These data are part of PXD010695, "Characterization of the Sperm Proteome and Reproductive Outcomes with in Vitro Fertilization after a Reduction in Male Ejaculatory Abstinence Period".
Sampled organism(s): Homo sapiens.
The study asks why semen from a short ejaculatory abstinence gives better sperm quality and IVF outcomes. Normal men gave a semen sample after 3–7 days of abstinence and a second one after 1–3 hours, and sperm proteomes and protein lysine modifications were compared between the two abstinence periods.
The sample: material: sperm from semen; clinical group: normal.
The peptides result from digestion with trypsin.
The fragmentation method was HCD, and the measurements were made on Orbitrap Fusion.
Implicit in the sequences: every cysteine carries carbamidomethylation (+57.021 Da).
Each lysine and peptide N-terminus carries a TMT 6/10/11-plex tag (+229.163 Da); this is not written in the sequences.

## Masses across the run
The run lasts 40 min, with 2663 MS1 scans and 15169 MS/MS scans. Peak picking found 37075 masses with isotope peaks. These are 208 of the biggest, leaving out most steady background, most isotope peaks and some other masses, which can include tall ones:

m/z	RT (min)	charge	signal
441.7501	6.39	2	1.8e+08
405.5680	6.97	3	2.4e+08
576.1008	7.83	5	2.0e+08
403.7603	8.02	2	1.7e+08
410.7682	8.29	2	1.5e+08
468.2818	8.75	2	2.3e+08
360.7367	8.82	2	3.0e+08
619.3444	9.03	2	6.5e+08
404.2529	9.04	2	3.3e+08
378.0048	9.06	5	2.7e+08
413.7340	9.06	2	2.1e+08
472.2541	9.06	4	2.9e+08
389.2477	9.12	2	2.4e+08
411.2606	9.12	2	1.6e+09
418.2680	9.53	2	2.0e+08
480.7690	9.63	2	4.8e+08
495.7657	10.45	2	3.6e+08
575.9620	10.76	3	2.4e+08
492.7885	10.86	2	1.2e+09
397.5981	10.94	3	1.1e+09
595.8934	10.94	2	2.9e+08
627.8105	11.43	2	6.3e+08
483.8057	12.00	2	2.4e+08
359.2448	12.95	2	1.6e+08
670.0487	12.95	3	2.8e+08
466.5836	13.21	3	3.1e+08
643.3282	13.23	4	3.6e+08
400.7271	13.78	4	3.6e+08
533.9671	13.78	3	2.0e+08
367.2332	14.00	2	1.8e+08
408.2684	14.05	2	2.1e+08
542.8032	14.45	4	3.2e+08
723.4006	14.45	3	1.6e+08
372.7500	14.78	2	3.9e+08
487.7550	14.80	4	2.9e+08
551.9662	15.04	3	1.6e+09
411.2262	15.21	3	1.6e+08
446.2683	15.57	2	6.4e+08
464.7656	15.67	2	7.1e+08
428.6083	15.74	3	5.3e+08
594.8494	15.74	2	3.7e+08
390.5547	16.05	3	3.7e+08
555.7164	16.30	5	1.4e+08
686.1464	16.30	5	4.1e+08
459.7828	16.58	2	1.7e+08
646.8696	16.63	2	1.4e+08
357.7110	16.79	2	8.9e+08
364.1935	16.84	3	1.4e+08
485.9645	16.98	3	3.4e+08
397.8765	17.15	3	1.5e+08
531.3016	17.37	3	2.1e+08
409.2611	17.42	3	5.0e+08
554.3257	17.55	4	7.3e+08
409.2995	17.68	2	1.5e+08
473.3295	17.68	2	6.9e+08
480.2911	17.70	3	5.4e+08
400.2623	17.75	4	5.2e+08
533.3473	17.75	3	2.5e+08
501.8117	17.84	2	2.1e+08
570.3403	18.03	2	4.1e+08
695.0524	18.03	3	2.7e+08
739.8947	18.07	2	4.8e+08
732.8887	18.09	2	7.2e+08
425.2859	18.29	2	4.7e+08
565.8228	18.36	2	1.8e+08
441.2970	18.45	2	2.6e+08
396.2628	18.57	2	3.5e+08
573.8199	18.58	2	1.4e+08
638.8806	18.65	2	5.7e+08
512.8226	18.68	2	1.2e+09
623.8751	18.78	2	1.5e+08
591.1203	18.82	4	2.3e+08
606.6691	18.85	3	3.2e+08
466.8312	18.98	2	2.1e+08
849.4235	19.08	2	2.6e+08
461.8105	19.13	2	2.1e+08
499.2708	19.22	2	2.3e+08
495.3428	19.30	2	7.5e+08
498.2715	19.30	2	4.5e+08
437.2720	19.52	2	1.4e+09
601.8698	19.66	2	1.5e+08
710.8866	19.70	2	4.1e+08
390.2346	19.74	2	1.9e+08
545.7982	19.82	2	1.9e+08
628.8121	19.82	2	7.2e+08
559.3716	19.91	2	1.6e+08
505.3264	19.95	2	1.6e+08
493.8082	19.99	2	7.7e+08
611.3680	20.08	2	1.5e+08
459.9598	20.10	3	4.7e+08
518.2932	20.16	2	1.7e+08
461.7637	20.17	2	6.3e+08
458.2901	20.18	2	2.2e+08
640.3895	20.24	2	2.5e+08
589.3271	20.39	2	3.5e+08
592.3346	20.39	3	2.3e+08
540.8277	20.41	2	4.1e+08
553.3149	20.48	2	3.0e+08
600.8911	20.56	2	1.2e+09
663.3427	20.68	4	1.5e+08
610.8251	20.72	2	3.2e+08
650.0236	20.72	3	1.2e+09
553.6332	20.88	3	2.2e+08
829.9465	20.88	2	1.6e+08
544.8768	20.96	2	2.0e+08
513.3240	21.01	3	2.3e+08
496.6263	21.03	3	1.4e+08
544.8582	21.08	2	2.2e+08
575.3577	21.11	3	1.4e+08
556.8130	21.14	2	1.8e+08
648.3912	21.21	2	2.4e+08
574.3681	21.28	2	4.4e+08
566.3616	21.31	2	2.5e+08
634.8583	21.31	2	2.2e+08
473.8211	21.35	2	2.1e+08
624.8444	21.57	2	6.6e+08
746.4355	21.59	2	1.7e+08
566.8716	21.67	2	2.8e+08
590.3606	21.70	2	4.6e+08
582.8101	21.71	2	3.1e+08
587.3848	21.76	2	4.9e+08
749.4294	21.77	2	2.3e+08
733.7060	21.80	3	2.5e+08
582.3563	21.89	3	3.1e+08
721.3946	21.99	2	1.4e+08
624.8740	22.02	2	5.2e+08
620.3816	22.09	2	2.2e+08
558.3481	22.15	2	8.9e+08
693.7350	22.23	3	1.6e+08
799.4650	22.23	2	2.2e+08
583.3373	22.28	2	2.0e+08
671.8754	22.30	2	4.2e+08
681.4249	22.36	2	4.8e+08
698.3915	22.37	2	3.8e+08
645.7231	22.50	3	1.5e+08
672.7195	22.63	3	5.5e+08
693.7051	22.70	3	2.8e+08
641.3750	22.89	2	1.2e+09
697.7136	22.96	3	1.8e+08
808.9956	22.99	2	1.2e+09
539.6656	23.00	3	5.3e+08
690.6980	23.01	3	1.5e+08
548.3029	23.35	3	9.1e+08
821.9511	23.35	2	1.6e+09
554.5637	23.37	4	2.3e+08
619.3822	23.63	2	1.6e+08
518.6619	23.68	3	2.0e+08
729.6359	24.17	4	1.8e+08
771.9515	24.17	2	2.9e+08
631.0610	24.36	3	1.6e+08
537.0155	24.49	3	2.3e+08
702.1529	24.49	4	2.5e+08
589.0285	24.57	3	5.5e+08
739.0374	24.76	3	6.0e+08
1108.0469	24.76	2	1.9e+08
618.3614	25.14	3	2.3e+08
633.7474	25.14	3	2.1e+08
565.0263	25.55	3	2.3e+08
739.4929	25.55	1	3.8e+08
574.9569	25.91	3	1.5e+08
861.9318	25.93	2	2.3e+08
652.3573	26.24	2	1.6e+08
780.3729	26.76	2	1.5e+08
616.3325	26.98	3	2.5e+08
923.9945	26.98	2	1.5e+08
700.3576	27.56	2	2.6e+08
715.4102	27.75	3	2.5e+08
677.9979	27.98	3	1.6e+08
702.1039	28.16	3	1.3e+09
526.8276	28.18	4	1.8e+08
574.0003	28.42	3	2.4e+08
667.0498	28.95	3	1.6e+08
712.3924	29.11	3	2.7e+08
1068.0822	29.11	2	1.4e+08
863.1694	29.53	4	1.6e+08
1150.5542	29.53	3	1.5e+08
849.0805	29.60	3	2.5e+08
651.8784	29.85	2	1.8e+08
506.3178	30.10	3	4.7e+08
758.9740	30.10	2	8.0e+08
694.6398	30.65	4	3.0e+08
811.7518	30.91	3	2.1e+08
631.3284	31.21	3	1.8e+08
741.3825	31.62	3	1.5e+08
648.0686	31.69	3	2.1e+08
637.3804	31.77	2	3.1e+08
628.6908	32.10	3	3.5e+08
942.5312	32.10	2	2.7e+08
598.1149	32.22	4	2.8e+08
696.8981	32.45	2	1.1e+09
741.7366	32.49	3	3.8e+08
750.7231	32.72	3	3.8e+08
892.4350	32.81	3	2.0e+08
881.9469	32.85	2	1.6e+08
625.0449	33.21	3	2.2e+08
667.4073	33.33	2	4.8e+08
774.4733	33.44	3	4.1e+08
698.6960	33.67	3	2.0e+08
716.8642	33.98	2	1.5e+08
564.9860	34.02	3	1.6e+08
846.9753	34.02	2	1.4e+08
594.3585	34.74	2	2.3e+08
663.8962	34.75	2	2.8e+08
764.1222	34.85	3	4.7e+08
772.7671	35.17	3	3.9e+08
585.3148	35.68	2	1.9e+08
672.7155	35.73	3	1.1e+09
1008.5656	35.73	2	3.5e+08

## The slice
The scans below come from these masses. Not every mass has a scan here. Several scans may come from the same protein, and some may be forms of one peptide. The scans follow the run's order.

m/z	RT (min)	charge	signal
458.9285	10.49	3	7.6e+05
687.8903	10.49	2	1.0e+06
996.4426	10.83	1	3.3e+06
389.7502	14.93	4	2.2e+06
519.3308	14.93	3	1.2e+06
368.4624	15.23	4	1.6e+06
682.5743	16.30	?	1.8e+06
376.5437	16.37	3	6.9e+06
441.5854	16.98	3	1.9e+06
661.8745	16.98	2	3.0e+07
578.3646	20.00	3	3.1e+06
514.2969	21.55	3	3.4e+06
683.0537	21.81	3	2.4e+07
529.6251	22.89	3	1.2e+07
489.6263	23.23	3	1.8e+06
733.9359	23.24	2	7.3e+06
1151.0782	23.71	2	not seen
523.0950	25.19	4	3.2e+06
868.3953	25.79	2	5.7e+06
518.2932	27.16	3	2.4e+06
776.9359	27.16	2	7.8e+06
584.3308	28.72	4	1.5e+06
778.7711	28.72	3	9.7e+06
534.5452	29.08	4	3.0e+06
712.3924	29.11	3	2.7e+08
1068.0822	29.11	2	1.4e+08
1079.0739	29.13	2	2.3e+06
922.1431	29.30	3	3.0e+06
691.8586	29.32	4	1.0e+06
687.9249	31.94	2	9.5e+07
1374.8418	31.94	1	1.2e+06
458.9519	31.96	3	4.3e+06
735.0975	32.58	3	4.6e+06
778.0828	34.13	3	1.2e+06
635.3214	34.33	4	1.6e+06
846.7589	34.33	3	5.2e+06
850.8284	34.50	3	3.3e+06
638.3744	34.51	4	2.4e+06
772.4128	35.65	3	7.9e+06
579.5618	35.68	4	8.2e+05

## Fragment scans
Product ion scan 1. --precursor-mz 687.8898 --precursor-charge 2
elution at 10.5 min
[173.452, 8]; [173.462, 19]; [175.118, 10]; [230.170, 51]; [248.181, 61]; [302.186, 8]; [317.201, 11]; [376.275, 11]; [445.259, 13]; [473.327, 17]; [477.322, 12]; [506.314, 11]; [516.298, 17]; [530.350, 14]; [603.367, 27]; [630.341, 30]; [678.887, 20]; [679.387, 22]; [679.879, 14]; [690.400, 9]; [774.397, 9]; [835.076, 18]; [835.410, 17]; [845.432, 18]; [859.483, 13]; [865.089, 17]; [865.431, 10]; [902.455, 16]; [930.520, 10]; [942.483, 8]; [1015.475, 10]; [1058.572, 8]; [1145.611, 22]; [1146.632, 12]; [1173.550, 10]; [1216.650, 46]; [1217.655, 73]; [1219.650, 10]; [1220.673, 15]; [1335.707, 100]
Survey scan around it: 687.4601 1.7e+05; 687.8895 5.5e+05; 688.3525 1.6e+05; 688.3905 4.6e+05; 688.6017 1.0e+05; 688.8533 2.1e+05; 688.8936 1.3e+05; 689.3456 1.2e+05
Suggested sequence: SGAAGNSAGPK
Confidence in the match: 98%
Source protein: Protein NDRG1 (NDRG1, Q92597)
Ion assignments: 230.170 intact tag; 679.387 precursor-18^2 iso1; 678.887 precursor-18^2; 845.432 b8; 473.327 y2; 516.298 b4; 902.455 b9; 530.350 y3; 859.483 y7; 445.259 b3; 376.275 y1; 317.201 b1; 930.520 y8; 774.397 b7; 1058.572 y10

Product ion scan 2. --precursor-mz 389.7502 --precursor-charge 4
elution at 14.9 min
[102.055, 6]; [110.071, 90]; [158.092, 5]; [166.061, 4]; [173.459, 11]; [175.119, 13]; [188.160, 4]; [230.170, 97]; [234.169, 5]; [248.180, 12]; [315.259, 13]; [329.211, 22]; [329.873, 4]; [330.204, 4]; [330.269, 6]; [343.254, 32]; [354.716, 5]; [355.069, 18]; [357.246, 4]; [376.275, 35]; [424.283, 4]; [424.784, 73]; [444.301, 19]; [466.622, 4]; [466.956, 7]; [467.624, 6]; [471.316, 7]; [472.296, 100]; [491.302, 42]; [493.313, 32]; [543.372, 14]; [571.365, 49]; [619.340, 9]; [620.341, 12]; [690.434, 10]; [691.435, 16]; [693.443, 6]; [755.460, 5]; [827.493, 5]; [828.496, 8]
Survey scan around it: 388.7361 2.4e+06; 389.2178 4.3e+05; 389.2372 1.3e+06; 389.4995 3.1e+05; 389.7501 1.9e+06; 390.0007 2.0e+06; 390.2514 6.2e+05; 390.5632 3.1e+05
Suggested sequence: LEVHKDK
Confidence in the match: 99%
Source protein: Ubiquitin carboxyl-terminal hydrolase 47 (USP47, Q96K76)
Ion assignments: 472.296 b2; 230.170 intact tag; 110.071 immonium H; 424.784 y3^2; 571.365 b3; 491.302 y2; 376.275 y1; 343.254 b1; 493.313 y4^2; 329.211 y4^3; 444.301 a2; 543.372 a3; 315.259 a1; 102.055 immonium E; 354.716 b4^2

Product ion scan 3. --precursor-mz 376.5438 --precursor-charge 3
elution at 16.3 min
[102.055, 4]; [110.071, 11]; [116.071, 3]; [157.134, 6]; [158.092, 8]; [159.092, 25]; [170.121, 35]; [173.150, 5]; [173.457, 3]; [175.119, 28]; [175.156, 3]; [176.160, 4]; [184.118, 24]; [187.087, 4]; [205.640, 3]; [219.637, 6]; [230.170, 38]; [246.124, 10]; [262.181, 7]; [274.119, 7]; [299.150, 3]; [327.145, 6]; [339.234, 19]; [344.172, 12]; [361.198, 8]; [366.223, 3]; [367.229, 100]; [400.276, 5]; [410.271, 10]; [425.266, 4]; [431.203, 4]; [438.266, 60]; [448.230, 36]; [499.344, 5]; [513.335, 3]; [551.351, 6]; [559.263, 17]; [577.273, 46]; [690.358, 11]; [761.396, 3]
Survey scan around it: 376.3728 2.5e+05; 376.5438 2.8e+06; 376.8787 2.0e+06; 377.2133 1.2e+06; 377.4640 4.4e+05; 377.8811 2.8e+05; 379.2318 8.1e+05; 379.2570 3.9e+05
Suggested sequence: HALESWR
Confidence in the match: 99%
Source protein: Nuclear pore complex protein Nup205 (NUP205, Q92621)
Ion assignments: 367.229 b1; 438.266 b2; 577.273 y4; 230.170 intact tag; 448.230 y3; 175.119 y1; 159.092 immonium W; 184.118 b1^2; 339.234 a1; 559.263 y4-18; 344.172 y2-17; 690.358 y5; 110.071 immonium H; 410.271 a2; 246.124 internal-SW-28; 361.198 y2; 158.092 y1-17; 274.119 internal-SW; 551.351 b3; 219.637 b2^2; 102.055 immonium E; 431.203 y3-17; 761.396 y6

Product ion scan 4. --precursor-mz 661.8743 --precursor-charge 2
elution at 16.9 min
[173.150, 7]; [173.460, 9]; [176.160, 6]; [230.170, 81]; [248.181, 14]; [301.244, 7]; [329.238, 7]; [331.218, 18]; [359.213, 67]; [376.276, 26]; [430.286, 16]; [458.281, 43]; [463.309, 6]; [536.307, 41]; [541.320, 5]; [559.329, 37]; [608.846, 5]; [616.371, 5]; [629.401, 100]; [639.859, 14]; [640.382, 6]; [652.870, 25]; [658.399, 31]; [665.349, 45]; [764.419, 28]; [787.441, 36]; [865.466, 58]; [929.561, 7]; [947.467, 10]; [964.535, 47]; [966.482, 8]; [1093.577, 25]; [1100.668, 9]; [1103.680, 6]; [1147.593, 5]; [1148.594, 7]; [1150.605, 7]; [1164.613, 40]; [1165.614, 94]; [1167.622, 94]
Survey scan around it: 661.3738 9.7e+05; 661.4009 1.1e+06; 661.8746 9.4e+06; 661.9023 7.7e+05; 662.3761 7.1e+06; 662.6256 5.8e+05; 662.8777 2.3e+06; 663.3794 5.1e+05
Suggested sequence: EVTVECK
Confidence in the match: 99%
Source protein: Sodium/potassium-transporting ATPase subunit beta-3 (ATP1B3, P54709)
Ion assignments: 230.170 intact tag; 359.213 b1; 865.466 y5; 964.535 y6; 665.349 y3; 458.281 b2; 536.307 y2; 559.329 b3; 787.441 b5; 658.399 b4; 764.419 y4; 376.276 y1; 652.870 precursor-18^2; 331.218 a1; 430.286 a2; 947.467 b6; 640.382 b4-18; 541.320 b3-18

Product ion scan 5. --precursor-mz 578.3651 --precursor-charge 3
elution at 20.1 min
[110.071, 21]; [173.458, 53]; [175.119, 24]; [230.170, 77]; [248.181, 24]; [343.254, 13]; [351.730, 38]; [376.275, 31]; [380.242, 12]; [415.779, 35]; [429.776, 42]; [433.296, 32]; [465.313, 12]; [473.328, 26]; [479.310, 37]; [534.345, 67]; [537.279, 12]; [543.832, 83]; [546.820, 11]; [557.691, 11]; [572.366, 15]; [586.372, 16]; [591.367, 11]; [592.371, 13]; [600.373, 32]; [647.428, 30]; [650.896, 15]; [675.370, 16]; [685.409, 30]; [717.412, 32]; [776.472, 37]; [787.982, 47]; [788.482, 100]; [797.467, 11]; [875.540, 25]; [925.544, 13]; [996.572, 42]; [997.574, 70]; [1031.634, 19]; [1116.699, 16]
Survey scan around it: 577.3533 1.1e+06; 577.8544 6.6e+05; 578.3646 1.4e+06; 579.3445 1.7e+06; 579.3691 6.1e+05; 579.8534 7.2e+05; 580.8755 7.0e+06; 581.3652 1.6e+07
Suggested sequence: KDGVVEITGK
Confidence in the match: 99%
Source protein: Heat shock protein beta-1 (HSPB1, P04792)
Ion assignments: 543.832 b6^2; 230.170 intact tag; 534.345 y3; 429.776 b4^2; 351.730 b2^2; 479.310 b5^2; 776.472 y5; 600.373 b7^2; 433.296 y2; 376.275 y1; 647.428 y4; 875.540 y6; 1031.634 y8; 572.366 precursor-18^3; 650.896 b8^2; 380.242 b3^2; 591.367 b7-18^2

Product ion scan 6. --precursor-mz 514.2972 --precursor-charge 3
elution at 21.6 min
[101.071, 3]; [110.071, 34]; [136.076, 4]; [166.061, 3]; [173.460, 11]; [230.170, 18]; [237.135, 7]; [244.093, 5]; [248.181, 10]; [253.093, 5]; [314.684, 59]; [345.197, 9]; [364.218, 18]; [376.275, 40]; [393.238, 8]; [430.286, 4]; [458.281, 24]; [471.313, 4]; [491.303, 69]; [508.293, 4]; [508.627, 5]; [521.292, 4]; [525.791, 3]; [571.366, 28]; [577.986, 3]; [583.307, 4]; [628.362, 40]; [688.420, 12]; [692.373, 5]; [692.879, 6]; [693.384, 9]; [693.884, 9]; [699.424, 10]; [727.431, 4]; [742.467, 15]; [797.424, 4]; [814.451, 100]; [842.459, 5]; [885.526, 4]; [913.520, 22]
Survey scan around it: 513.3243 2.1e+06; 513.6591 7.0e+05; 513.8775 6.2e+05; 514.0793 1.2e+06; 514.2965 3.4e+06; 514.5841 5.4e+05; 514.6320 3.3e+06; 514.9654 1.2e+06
Suggested sequence: DILQDVHDK
Confidence in the match: 99%
Source protein: Nuclear pore complex protein Nup205 (NUP205, Q92621)
Ion assignments: 814.451 b5; 491.303 y2; 314.684 y3^2; 376.275 y1; 628.362 y3; 110.071 immonium H; 571.366 b3; 458.281 b2; 913.520 b6; 230.170 intact tag; 364.218 y4^2; 699.424 b4; 345.197 b1; 237.135 internal-VH; 508.627 precursor-18^3 iso1; 842.459 y5; 244.093 internal-QD; 253.093 internal-HD; 727.431 y4; 583.307 b8^2; 508.293 precursor-18^3; 430.286 a2; 885.526 a6; 797.424 b5-17; 101.071 immonium Q; 525.791 b7^2

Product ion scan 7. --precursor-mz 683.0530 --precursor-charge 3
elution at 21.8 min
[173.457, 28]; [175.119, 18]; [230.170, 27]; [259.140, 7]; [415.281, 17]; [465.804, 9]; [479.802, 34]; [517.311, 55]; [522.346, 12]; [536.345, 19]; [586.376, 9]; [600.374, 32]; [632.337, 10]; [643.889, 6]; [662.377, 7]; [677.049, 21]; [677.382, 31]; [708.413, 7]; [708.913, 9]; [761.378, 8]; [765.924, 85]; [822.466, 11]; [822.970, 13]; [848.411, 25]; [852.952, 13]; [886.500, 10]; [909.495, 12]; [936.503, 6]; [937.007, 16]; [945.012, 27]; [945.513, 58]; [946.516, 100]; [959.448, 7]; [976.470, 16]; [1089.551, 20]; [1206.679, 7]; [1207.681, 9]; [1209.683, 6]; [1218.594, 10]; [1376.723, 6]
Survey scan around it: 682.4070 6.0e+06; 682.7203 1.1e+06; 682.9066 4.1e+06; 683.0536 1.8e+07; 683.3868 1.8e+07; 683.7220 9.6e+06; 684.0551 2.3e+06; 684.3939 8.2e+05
Suggested sequence: LKEELQSEDLQTR
Confidence in the match: 99%
Source protein: Radial spoke head 14 homolog (RSPH14, Q9UHP6)
Ion assignments: 765.924 b9^2; 517.311 y4; 479.802 b4^2; 600.374 b6^2; 677.382 precursor-17^3; 230.170 intact tag; 848.411 y7; 677.049 precursor-18^3; 1089.551 y9; 536.345 b5^2; 175.119 y1; 415.281 b3^2; 976.470 y8; 822.970 b10^2 iso1; 852.952 y12^2; 822.466 b10^2; 632.337 y5; 886.500 b11^2; 1218.594 y10; 708.913 b8^2 iso1; 761.378 y6; 259.140 y2-17; 959.448 y8-17; 708.413 b8^2; 643.889 b7^2

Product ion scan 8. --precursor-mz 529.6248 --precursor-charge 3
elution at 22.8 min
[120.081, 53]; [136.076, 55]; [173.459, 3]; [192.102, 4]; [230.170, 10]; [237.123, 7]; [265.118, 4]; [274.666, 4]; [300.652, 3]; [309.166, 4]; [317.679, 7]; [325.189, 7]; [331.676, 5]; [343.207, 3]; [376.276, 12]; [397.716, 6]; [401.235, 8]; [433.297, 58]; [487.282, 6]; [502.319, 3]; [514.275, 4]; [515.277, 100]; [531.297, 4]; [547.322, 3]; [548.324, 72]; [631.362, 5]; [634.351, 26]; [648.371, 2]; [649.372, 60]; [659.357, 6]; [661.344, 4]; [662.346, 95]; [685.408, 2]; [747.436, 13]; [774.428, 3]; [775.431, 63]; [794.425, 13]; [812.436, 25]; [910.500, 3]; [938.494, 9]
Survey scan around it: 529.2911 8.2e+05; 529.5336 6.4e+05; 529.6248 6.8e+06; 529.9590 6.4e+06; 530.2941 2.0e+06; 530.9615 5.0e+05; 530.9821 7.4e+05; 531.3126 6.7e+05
Suggested sequence: HLQDASGTDGK
Confidence in the match: 98%
Source protein: Protein GPR108 (GPR108, Q9NPR9)
Ion assignments: 548.324 y3; 649.372 y4; 433.297 y2; 376.276 y1; 230.170 intact tag; 938.494 b7; 325.189 y4^2; 631.362 y4-18; 274.666 y3^2; 531.297 y3-17; 910.500 a7

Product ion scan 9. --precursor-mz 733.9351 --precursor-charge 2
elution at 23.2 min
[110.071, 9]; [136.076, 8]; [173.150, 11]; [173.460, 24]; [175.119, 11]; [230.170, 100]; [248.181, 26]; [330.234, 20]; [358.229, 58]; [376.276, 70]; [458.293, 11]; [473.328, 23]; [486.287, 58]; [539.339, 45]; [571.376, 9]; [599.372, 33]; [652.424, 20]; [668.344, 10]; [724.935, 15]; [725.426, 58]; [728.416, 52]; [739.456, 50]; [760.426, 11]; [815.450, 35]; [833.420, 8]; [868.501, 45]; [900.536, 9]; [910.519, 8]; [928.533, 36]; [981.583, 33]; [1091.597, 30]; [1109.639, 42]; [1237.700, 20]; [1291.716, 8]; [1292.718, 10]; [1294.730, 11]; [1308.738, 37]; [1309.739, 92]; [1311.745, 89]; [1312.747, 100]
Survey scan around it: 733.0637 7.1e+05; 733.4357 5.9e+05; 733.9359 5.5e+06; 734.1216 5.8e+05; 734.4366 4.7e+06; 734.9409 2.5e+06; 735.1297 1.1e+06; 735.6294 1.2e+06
Suggested sequence: QQLESLYK
Confidence in the match: 99%
Source protein: Uncharacterized protein C19orf18 (C19orf18, Q8NEA5)
Ion assignments: 230.170 intact tag; 376.276 y1; 358.229 b1; 725.426 precursor-17^2; 486.287 b2; 728.416 b4; 739.456 y4; 539.339 y2; 868.501 y5; 1109.639 y7; 928.533 b6; 815.450 b5; 599.372 b3; 981.583 y6; 1091.597 b7; 652.424 y3; 330.234 a1; 724.935 precursor-18^2; 458.293 a2; 900.536 a6; 571.376 a3; 910.519 b6-18; 136.076 immonium Y

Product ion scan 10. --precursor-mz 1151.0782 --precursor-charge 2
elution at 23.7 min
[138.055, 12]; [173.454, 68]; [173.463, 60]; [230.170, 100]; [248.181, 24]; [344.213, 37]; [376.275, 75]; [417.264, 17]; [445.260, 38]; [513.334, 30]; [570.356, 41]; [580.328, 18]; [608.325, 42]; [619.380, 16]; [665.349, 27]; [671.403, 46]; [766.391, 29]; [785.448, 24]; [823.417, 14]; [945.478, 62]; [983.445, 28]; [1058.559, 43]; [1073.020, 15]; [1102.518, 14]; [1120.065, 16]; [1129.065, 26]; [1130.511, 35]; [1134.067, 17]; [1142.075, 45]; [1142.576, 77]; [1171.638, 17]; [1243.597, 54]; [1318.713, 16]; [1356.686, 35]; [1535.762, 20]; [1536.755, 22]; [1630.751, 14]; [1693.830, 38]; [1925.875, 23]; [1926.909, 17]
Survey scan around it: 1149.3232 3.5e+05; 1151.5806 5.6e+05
Suggested sequence: NTYGTGCFLLCNTGHK
Confidence in the match: 99%
Source protein: Glycerol kinase 3 (GK3, Q14409) (or a close relative)
Ion assignments: 230.170 intact tag; 1142.576 precursor-18^2 iso1; 376.275 y1; 945.478 y6; 1243.597 b9; 671.403 y4; 1142.075 precursor-18^2; 1058.559 y7; 608.325 b3; 570.356 y3; 1693.830 y13; 445.260 b2; 344.213 b1; 1130.511 b8; 1356.686 b10; 513.334 y2; 766.391 b5; 983.445 b7; 665.349 b4; 785.448 y5; 1925.875 b15; 1536.755 y11 iso1; 1535.762 y11; 580.328 a3; 1171.638 y8; 417.264 a2; 1318.713 y9; 823.417 b6; 1102.518 a8; 1630.751 b12

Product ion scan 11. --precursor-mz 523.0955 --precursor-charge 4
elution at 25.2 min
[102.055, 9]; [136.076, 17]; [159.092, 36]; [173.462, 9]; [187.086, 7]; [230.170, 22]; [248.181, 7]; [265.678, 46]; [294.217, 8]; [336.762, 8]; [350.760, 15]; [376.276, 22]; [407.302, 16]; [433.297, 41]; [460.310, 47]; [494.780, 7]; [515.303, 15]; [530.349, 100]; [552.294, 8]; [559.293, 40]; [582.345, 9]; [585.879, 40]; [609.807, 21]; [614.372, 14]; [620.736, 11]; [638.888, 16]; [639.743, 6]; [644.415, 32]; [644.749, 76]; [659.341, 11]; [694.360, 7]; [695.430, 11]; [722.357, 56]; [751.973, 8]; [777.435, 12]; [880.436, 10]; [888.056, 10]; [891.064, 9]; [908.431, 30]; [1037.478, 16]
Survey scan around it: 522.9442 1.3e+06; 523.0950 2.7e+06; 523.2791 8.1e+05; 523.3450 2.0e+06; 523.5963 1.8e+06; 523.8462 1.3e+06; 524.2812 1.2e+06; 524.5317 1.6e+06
Suggested sequence: KILIEDWKK
Confidence in the match: 99%
Source protein: Glucosidase 2 subunit beta (PRKCSH, P14314)
Ion assignments: 460.310 y3^2; 585.879 b6^2; 159.092 immonium W; 376.276 y1; 230.170 intact tag; 638.888 y6^2; 407.302 b3^2; 350.760 b2^2; 695.430 y7^2; 582.345 y5^2; 102.055 immonium E; 294.217 b1^2; 751.973 y8^2

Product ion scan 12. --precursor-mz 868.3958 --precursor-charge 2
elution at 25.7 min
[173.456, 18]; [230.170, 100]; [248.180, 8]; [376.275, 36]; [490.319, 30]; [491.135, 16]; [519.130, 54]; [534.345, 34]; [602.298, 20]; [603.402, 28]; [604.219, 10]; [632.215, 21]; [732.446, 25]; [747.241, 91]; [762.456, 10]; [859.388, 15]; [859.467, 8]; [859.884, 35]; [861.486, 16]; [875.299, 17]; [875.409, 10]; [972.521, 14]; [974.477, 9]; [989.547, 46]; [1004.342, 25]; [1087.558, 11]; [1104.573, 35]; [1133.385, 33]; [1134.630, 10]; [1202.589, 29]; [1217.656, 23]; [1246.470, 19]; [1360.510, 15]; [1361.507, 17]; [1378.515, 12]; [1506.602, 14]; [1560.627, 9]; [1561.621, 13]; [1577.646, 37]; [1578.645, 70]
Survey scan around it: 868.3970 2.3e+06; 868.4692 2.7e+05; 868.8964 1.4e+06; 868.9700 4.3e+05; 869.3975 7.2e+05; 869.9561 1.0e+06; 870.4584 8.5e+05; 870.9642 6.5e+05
Suggested sequence: no reliable match

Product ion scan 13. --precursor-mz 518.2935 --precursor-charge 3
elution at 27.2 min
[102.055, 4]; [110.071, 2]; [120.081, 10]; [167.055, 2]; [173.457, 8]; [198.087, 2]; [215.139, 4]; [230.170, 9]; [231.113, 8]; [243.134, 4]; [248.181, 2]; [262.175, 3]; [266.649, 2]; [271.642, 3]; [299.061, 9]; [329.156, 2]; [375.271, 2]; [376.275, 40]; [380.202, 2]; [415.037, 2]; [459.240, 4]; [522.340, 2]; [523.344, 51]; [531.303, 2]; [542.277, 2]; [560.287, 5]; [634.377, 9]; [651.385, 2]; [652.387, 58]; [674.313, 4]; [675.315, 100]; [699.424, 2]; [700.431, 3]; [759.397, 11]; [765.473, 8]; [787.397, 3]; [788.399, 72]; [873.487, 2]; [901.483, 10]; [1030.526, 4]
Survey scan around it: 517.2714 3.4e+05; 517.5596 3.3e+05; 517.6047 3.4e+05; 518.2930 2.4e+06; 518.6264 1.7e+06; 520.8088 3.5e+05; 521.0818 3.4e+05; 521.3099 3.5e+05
Suggested sequence: DNTDLIEFK
Confidence in the match: 99%
Source protein: Arylamine N-acetyltransferase 1 (NAT1, P18440)
Ion assignments: 675.315 b4; 788.399 b5; 652.387 y3; 523.344 y2; 376.275 y1; 120.081 immonium F; 901.483 b6; 230.170 intact tag; 634.377 y3-18; 765.473 y4; 560.287 b3; 1030.526 b7; 102.055 immonium E; 243.134 internal-IE; 459.240 b2; 215.139 internal-IE-28; 262.175 y2^2; 542.277 b3-18; 873.487 a6

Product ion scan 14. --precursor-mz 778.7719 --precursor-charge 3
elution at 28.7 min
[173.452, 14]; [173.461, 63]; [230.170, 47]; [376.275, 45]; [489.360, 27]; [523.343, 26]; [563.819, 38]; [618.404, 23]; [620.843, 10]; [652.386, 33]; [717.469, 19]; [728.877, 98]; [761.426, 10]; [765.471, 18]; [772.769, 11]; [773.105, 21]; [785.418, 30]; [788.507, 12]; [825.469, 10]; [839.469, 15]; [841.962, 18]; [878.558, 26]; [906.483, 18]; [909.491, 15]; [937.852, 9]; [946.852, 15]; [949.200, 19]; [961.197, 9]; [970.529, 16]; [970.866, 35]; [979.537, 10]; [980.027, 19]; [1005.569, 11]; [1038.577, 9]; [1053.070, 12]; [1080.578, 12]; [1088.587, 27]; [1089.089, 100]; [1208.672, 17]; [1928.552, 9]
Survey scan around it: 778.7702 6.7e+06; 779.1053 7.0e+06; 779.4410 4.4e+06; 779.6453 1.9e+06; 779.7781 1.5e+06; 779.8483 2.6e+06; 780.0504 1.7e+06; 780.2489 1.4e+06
Against scan 13, this peptide measures about 781.44 Da heavier. Recurring here: that scan's y1, y2, y3 and y4.
Suggested sequence: FNYKDNTDLIEFK
Confidence in the match: 99%
Source protein: Arylamine N-acetyltransferase 1 (NAT1, P18440)
Ion assignments: 728.877 b8^2; 230.170 intact tag; 376.275 y1; 563.819 b5^2; 652.386 y3; 785.418 b9^2; 878.558 y5; 523.343 y2; 773.105 precursor-18^3 iso1; 765.471 y4; 841.962 b10^2; 906.483 b11^2; 1208.672 y8; 970.529 y12-18^2; 772.769 precursor-18^3; 979.537 y12^2; 620.843 b6^2

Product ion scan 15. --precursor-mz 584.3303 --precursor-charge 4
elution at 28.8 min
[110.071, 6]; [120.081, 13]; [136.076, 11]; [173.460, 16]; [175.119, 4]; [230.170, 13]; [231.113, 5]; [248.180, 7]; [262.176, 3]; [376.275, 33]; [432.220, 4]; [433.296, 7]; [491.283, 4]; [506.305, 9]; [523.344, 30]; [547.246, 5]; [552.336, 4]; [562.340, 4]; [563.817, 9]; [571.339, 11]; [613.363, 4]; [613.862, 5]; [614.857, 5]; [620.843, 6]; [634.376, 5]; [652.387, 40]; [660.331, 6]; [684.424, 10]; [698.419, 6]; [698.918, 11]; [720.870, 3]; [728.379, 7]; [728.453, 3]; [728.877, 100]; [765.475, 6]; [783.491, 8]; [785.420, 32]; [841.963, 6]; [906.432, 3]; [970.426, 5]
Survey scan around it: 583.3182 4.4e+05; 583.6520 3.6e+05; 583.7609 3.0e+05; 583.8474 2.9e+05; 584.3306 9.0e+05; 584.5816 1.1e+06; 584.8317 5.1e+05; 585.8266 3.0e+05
Same neutral mass as scan 14, at another charge and at about the same time. The peaks in common include scan 14's b6^2, b8^2, b9^2, b10^2, y1, y2, y3 and y4.
Suggested sequence: FNYKDNTDLIEFK
Confidence in the match: 99%
Source protein: Arylamine N-acetyltransferase 1 (NAT1, P18440)
Ion assignments: 728.877 b8^2; 652.387 y3; 376.275 y1; 785.420 b9^2; 523.344 y2; 230.170 intact tag; 120.081 immonium F; 136.076 immonium Y; 563.817 b5^2; 506.305 b4^2; 765.475 y4; 620.843 b6^2; 841.963 b10^2; 634.376 y3-18; 491.283 b2; 262.176 y2^2

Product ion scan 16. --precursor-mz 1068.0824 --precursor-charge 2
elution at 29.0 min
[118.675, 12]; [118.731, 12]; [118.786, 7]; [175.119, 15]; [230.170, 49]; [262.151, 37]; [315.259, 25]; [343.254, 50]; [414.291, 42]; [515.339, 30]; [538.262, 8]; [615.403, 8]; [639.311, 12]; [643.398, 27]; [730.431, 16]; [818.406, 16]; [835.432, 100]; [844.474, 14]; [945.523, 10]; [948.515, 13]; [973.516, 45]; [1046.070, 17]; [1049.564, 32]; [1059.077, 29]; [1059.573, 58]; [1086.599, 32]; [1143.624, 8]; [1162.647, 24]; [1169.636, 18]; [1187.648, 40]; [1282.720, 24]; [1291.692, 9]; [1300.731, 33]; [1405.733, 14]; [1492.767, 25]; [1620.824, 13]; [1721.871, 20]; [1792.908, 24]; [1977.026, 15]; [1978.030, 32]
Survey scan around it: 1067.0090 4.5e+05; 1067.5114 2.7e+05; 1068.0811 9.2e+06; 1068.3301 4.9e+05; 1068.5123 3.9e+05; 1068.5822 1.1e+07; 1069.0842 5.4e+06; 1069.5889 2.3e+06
Suggested sequence: LATQSNEITIPVTFESR
Confidence in the match: 99%
Source protein: Heat shock protein beta-1 (HSPB1, P04792)
Ion assignments: 835.432 y7; 1059.573 precursor-17^2; 343.254 b1; 230.170 intact tag; 973.516 b7; 414.291 b2; 1187.648 b9; 262.151 y2; 1300.731 b10; 1086.599 b8; 1049.564 y9; 515.339 b3; 1059.077 precursor-18^2; 643.398 b4; 315.259 a1; 1492.767 y13; 1282.720 b10-18; 1162.647 y10; 1792.908 y16; 1721.871 y15; 1169.636 b9-18; 818.406 y7-17; 730.431 b5; 175.119 y1; 844.474 b6; 1405.733 y12; 948.515 y8; 1620.824 y14; 639.311 y5; 945.523 a7; 1291.692 y11; 538.262 y4; 615.403 a4

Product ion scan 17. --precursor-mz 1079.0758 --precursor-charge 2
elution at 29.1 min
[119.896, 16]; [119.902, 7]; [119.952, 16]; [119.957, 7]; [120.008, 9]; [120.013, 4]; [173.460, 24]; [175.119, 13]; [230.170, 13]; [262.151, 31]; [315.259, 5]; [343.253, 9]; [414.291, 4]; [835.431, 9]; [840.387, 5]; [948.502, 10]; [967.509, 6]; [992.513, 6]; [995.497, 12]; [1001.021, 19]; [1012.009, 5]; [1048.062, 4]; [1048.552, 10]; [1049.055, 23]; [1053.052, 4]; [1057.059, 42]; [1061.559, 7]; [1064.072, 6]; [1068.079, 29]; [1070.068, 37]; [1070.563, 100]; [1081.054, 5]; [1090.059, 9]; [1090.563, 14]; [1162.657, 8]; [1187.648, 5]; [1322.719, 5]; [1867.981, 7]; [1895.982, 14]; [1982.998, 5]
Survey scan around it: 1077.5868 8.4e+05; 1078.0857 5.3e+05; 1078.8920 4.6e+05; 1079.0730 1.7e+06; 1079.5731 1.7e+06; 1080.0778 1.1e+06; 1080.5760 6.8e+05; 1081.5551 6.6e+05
Suggested sequence: LATQSNEITIPVTFESR + a sodium ion in place of a proton (+21.982 Da) (site open)
Confidence in the match: 40%
Source protein: Heat shock protein beta-1 (HSPB1, P04792), if the peptide is right
Ion assignments: 1070.563 precursor-17^2; 1070.068 precursor-18^2; 262.151 y2; 1895.982 b15; 1090.563 b8-18; 175.119 y1; 230.170 intact tag; 995.497 b7; 948.502 y8; 835.431 y7; 343.253 b1; 1162.657 y10; 315.259 a1; 1982.998 b16; 1322.719 b10; 414.291 b2

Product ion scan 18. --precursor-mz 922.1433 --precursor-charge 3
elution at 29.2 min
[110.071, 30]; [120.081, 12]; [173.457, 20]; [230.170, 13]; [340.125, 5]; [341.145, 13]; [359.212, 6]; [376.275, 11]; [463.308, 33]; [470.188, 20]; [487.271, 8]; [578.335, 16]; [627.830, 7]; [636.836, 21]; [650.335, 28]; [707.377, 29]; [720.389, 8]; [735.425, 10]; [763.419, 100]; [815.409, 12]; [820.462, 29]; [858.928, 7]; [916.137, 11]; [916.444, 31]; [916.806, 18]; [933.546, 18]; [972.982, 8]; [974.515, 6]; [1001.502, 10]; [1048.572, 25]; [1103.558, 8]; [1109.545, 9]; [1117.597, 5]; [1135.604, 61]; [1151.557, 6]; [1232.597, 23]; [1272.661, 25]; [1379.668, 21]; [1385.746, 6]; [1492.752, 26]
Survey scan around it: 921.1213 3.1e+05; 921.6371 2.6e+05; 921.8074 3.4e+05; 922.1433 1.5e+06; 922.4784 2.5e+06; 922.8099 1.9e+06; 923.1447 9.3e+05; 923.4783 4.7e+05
Suggested sequence: EQYIPNEEFLHSDLLEDSK
Confidence in the match: 99%
Source protein: Arylamine N-acetyltransferase 1 (NAT1, P18440)
Ion assignments: 763.419 b4; 1135.604 y8; 463.308 y2; 916.444 b13^2; 110.071 immonium H; 707.377 y4; 820.462 y5; 650.335 b3; 1492.752 b10; 1048.572 y7; 1272.661 y9; 1232.597 b8; 1379.668 b9; 636.836 y9^2; 470.188 internal-PNEE; 933.546 y6; 578.335 y3; 230.170 intact tag; 341.145 internal-PNE; 120.081 immonium F; 815.409 b11^2; 376.275 y1; 916.137 precursor-18^3; 735.425 a4; 1001.502 y15^2; 487.271 b2; 972.982 b14^2; 1103.558 b7; 858.928 b12^2; 627.830 y9-18^2; 359.212 b1; 1385.746 y10; 1151.557 b17^2; 974.515 b6; 1117.597 y8-18; 340.125 internal-HSD

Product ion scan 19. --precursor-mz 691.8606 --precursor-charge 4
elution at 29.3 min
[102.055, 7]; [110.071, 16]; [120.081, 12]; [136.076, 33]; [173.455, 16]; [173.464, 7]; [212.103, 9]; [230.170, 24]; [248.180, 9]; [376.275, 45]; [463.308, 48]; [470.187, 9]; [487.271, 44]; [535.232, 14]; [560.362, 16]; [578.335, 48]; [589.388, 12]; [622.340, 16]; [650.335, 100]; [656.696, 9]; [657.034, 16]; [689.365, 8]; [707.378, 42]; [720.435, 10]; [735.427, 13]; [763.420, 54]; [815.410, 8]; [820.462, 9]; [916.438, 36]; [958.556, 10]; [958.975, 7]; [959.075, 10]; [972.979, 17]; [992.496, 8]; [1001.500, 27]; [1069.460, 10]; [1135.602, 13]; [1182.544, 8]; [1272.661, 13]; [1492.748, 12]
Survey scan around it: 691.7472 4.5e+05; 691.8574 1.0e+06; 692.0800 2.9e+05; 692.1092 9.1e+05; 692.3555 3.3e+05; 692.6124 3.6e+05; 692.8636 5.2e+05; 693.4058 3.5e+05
Same neutral mass as scan 18, at another charge and at about the same time. The peaks in common include scan 18's y1, y2, y3, y4, y5, y8, y9 and y15^2.
Suggested sequence: EQYIPNEEFLHSDLLEDSK
Confidence in the match: 99%
Source protein: Arylamine N-acetyltransferase 1 (NAT1, P18440)
Ion assignments: 650.335 b3; 763.420 b4; 463.308 y2; 578.335 y3; 376.275 y1; 487.271 b2; 707.378 y4; 916.438 b13^2; 136.076 immonium Y; 1001.500 y15^2; 230.170 intact tag; 972.979 b14^2; 110.071 immonium H; 622.340 a3; 735.427 a4; 1135.602 y8; 1272.661 y9; 120.081 immonium F; 1492.748 b10; 470.187 internal-PNEE; 820.462 y5; 212.103 internal-PN; 992.496 y15-18^2; 815.410 b11^2; 689.365 y4-18; 102.055 immonium E

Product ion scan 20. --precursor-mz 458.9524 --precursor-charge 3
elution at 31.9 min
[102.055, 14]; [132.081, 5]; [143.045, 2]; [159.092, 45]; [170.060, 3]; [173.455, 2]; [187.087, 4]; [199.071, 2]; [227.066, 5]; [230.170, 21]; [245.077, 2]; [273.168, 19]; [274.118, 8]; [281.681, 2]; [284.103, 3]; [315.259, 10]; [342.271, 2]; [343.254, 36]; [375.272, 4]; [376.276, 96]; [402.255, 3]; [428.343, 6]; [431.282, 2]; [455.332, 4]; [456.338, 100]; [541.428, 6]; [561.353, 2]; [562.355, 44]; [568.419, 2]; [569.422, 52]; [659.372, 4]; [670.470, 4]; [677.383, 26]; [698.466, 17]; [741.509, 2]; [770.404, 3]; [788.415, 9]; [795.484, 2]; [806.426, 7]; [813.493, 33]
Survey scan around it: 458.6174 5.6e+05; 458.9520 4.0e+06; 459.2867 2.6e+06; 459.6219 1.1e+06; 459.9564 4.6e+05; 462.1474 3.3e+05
Suggested sequence: ILIEDWK
Confidence in the match: 99%
Source protein: Glucosidase 2 subunit beta (PRKCSH, P14314)
Ion assignments: 456.338 b2; 376.276 y1; 569.422 b3; 159.092 immonium W; 562.355 y2; 343.254 b1; 813.493 b5; 677.383 y3; 230.170 intact tag; 273.168 y2-17^2; 698.466 b4; 102.055 immonium E; 315.259 a1; 788.415 y4-18; 806.426 y4; 541.428 a3; 428.343 a2; 227.066 internal-ED-18; 659.372 y3-18; 670.470 a4; 281.681 y2^2; 245.077 internal-ED; 795.484 b5-18

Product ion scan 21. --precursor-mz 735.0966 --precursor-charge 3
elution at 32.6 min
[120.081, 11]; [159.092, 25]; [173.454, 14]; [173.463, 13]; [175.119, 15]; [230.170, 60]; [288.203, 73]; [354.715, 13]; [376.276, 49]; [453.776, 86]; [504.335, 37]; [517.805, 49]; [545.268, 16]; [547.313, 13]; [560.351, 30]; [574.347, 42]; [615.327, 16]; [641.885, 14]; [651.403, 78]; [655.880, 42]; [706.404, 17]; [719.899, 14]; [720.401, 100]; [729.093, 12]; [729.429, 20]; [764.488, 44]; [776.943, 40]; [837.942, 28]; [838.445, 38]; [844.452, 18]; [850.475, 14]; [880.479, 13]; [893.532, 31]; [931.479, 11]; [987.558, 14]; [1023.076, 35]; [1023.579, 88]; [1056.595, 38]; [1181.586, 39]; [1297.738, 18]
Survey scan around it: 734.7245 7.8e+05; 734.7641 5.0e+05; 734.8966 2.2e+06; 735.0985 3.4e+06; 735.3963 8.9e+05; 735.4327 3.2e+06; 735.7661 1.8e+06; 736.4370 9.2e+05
Suggested sequence: GFKDQIYEIFQK
Confidence in the match: 99%
Source protein: Eukaryotic initiation factor 4A-II (EIF4A2, Q14240)
Ion assignments: 720.401 b8^2; 453.776 b4^2; 651.403 y3; 230.170 intact tag; 376.276 y1; 517.805 b5^2; 764.488 y4; 655.880 b7^2; 574.347 b6^2; 776.943 b9^2; 1056.595 y6; 504.335 y2; 893.532 y5; 729.429 precursor-18^3 iso1; 1297.738 y8; 850.475 b10^2; 729.093 precursor-18^3; 120.081 immonium F

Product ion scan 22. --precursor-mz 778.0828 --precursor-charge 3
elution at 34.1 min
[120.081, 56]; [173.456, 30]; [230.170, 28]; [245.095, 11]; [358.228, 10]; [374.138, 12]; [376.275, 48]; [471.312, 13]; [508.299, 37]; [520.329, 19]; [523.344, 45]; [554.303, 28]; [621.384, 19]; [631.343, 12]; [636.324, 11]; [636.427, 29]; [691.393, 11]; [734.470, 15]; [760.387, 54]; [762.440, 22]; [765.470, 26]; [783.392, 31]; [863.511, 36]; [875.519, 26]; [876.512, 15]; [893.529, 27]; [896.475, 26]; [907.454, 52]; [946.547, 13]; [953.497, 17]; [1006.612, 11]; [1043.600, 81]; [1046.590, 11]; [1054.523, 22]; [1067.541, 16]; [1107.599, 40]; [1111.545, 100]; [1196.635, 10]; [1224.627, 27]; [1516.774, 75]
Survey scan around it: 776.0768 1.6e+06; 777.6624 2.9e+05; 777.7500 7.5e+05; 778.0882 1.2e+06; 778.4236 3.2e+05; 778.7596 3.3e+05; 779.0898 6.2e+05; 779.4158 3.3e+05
Suggested sequence: QLCEFFGIPM(ox)EILPHVR via the M+1 peak
Confidence in the match: 98%
Source protein: Glycerol kinase 3 (GK3, Q14409)
Ion assignments: 1111.545 b7; 1043.600 y9-64; 120.081 immonium F; 760.387 b4; 907.454 b5; 1107.599 y9; 508.299 y4; 863.511 y7; 554.303 y9^2; 230.170 intact tag; 1224.627 b8; 1054.523 b6; 621.384 y5; 734.470 y6; 946.547 y8-64; 471.312 b2; 374.138 internal-PM(ox)E; 631.343 b3; 245.095 internal-PM(ox); 358.228 b1; 1196.635 a8

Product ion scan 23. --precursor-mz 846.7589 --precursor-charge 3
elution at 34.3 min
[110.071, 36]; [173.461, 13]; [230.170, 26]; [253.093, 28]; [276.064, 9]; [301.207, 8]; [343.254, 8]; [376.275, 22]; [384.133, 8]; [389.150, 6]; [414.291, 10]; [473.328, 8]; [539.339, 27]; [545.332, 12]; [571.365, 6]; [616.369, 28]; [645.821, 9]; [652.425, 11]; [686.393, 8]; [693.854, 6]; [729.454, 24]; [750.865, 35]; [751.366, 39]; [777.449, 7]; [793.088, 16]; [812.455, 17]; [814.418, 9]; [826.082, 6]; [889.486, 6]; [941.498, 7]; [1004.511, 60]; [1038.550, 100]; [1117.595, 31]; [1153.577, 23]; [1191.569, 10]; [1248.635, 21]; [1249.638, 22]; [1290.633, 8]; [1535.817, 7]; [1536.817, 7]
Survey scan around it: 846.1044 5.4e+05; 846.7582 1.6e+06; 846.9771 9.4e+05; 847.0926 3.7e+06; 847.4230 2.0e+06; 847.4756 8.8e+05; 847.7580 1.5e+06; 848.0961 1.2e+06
Suggested sequence: ALMALCDLMHDPECIYK
Confidence in the match: 99%
Source protein: Radial spoke head 14 homolog (RSPH14, Q9UHP6)
Ion assignments: 1038.550 y6; 1004.511 b7; 751.366 b11^2 iso1; 110.071 immonium H; 750.865 b11^2; 1117.595 b8; 253.093 internal-HD; 616.369 b4; 539.339 y2; 230.170 intact tag; 729.454 b5; 1153.577 y7; 1249.638 b9 iso1; 376.275 y1; 1248.635 b9; 812.455 y4; 545.332 b3; 652.425 y3; 414.291 b2; 276.064 internal-CD; 645.821 y8^2; 301.207 b1; 384.133 internal-MHD; 1290.633 y8; 941.498 y5; 889.486 b6; 389.150 internal-LCD

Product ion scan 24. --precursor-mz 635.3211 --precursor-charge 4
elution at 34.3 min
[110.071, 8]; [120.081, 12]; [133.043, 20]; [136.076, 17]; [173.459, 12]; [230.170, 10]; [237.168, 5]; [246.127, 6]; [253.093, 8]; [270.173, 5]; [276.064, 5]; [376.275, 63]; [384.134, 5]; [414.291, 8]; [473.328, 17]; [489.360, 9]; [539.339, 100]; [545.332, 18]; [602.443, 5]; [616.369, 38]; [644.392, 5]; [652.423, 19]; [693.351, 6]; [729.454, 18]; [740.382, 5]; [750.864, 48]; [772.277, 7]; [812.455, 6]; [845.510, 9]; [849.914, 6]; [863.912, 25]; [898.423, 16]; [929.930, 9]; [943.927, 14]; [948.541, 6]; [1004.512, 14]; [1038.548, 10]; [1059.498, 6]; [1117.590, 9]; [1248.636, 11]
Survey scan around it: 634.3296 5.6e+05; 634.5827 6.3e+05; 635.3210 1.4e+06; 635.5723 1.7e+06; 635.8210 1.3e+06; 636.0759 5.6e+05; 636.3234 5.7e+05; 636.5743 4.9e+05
Same neutral mass as scan 23, at another charge and at about the same time. Recurring here: that scan's b8, b9, b11^2, y1, y2, y3, y4 and y6.
Suggested sequence: ALMALCDLMHDPECIYK
Confidence in the match: 99%
Source protein: Radial spoke head 14 homolog (RSPH14, Q9UHP6)
Ion assignments: 539.339 y2; 376.275 y1; 750.864 b11^2; 616.369 b4; 863.912 b13^2; 133.043 immonium C(cam); 652.423 y3; 545.332 b3; 729.454 b5; 136.076 immonium Y; 1004.512 b7; 943.927 b14^2; 1248.636 b9; 1038.548 y6; 230.170 intact tag; 1117.590 b8; 414.291 b2; 253.093 internal-HD; 110.071 immonium H; 693.351 b10^2; 812.455 y4; 270.173 y2^2; 384.134 internal-MHD; 276.064 internal-CD

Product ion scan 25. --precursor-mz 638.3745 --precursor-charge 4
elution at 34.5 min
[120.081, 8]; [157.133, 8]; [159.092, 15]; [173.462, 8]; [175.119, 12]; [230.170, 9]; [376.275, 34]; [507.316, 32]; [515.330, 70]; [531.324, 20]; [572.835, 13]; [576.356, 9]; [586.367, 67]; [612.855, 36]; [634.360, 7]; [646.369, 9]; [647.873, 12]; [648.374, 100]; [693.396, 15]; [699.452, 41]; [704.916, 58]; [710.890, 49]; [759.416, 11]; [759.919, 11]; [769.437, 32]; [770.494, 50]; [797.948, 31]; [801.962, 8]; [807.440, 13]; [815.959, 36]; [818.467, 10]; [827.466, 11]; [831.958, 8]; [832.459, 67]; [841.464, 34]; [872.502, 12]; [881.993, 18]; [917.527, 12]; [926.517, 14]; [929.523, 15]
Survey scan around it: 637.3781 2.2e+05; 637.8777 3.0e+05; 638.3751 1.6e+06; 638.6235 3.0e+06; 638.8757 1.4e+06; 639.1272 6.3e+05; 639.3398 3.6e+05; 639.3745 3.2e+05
Suggested sequence: DKPVYYALEGSVAIAGAVIR
Confidence in the match: 99%
Source protein: Glycerol kinase 3 (GK3, Q14409) (or a close relative)
Ion assignments: 648.374 b7^2; 515.330 y5; 586.367 y6; 832.459 b11-18^2; 704.916 b8^2; 770.494 y8; 699.452 y7; 612.855 b6^2; 841.464 b11^2; 769.437 b9^2; 797.948 b10^2; 531.324 b5^2; 881.993 b12-18^2; 926.517 b13^2; 175.119 y1; 230.170 intact tag

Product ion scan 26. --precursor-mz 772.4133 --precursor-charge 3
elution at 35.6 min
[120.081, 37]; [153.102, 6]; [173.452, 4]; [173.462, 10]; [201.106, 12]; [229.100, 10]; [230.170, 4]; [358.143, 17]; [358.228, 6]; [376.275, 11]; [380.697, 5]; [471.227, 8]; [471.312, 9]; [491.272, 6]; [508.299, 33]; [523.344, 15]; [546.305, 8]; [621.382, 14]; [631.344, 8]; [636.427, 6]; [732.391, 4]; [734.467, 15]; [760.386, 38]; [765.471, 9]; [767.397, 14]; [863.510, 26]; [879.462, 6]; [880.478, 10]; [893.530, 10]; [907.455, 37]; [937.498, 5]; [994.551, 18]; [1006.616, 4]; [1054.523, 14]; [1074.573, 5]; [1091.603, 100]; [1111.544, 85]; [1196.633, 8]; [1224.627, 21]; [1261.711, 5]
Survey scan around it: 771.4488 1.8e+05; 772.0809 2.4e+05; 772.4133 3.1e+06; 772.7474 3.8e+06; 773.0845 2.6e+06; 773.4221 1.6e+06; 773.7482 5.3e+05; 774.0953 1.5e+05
Suggested sequence: QLCEFFGIPMEILPHVR
Confidence in the match: 99%
Source protein: Glycerol kinase 3 (GK3, Q14409)
Ion assignments: 1091.603 y9; 1111.544 b7; 760.386 b4; 907.455 b5; 120.081 immonium F; 508.299 y4; 863.510 y7; 1224.627 b8; 994.551 y8; 358.143 internal-PME; 734.467 y6; 621.382 y5; 1054.523 b6; 201.106 internal-PM-28; 229.100 internal-PM; 471.312 b2; 546.305 y9^2; 471.227 internal-IPME; 631.344 b3; 1196.633 a8; 491.272 y4-17; 879.462 a5; 358.228 b1; 1074.573 y9-17; 1261.711 y11; 230.170 intact tag; 732.391 a4

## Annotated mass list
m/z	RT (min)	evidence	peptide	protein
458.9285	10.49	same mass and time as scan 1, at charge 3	SGAAGNSAGPK	NDRG1
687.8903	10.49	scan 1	SGAAGNSAGPK	NDRG1
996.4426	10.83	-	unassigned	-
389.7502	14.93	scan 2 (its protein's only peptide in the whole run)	LEVHKDK	USP47 (rests on one peptide)
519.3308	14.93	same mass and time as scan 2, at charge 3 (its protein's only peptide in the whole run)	LEVHKDK	USP47 (rests on one peptide)
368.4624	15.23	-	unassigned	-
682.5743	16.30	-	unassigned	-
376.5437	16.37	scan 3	HALESWR	NUP205
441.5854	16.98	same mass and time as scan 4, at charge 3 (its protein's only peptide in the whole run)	EVTVECK	ATP1B3 (rests on one peptide)
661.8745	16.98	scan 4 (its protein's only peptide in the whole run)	EVTVECK	ATP1B3 (rests on one peptide)
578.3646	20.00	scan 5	KDGVVEITGK	HSPB1
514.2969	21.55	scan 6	DILQDVHDK	NUP205
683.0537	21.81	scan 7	LKEELQSEDLQTR	RSPH14
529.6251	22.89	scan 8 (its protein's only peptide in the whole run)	HLQDASGTDGK	GPR108 (rests on one peptide)
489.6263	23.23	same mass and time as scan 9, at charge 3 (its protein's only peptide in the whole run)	QQLESLYK	C19orf18 (rests on one peptide)
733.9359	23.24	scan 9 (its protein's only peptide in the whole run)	QQLESLYK	C19orf18 (rests on one peptide)
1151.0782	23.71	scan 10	NTYGTGCFLLCNTGHK	GK3 (or a close relative)
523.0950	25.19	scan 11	KILIEDWKK	PRKCSH
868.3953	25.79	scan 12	unassigned	-
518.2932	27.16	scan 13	DNTDLIEFK	NAT1
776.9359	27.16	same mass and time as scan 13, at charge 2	DNTDLIEFK	NAT1
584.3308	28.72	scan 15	FNYKDNTDLIEFK	NAT1
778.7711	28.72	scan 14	FNYKDNTDLIEFK	NAT1
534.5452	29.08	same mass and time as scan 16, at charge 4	LATQSNEITIPVTFESR	HSPB1
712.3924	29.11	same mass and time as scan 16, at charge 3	LATQSNEITIPVTFESR	HSPB1
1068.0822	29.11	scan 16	LATQSNEITIPVTFESR	HSPB1
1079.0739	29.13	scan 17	LATQSNEITIPVTFESR + a sodium ion in place of a proton (+21.982 Da) (site open) (only a guess)	HSPB1, if the peptide is right
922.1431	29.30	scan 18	EQYIPNEEFLHSDLLEDSK	NAT1
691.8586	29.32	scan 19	EQYIPNEEFLHSDLLEDSK	NAT1
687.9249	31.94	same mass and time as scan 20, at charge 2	ILIEDWK	PRKCSH
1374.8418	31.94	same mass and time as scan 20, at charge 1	ILIEDWK	PRKCSH
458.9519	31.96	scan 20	ILIEDWK	PRKCSH
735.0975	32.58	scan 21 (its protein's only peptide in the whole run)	GFKDQIYEIFQK	EIF4A2 (rests on one peptide)
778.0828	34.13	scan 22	QLCEFFGIPM(ox)EILPHVR via the M+1 peak	GK3
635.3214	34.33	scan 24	ALMALCDLMHDPECIYK	RSPH14
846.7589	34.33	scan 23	ALMALCDLMHDPECIYK	RSPH14
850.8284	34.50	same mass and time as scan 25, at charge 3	DKPVYYALEGSVAIAGAVIR	GK3 (or a close relative)
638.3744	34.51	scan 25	DKPVYYALEGSVAIAGAVIR	GK3 (or a close relative)
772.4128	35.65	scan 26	QLCEFFGIPMEILPHVR	GK3
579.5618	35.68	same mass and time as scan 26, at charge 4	QLCEFFGIPMEILPHVR	GK3

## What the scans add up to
- Scans 3 and 6: 2 peptides of Nuclear pore complex protein Nup205 (NUP205, Q92621). These scans cover residues 1281-1287 and 1313-1321 of its 2012 residues.
- Scans 5 and 16: 2 peptides of Heat shock protein beta-1 (HSPB1, P04792). These scans cover residues 114-123 and 172-188 of its 205 residues. Scan 17 may belong here too.
- Scans 7, 23 and 24: 2 peptides of Radial spoke head 14 homolog (RSPH14, Q9UHP6). These scans cover residues 31-43 and 46-62 of its 348 residues.
- Scans 10, 22, 25 and 26: 3 peptides of Glycerol kinase 3 (GK3, Q14409). These scans cover residues 218-234, 277-292 and 311-330 of its 553 residues. 2 of the peptides could also come from a close relative.
- Scans 11 and 20: 2 peptides of Glucosidase 2 subunit beta (PRKCSH, P14314). These scans cover residues 142-150 of its 528 residues.
- Scans 13, 14, 15, 18 and 19: 3 peptides of Arylamine N-acetyltransferase 1 (NAT1, P18440). These scans cover residues 167-185 and 244-256 of its 290 residues.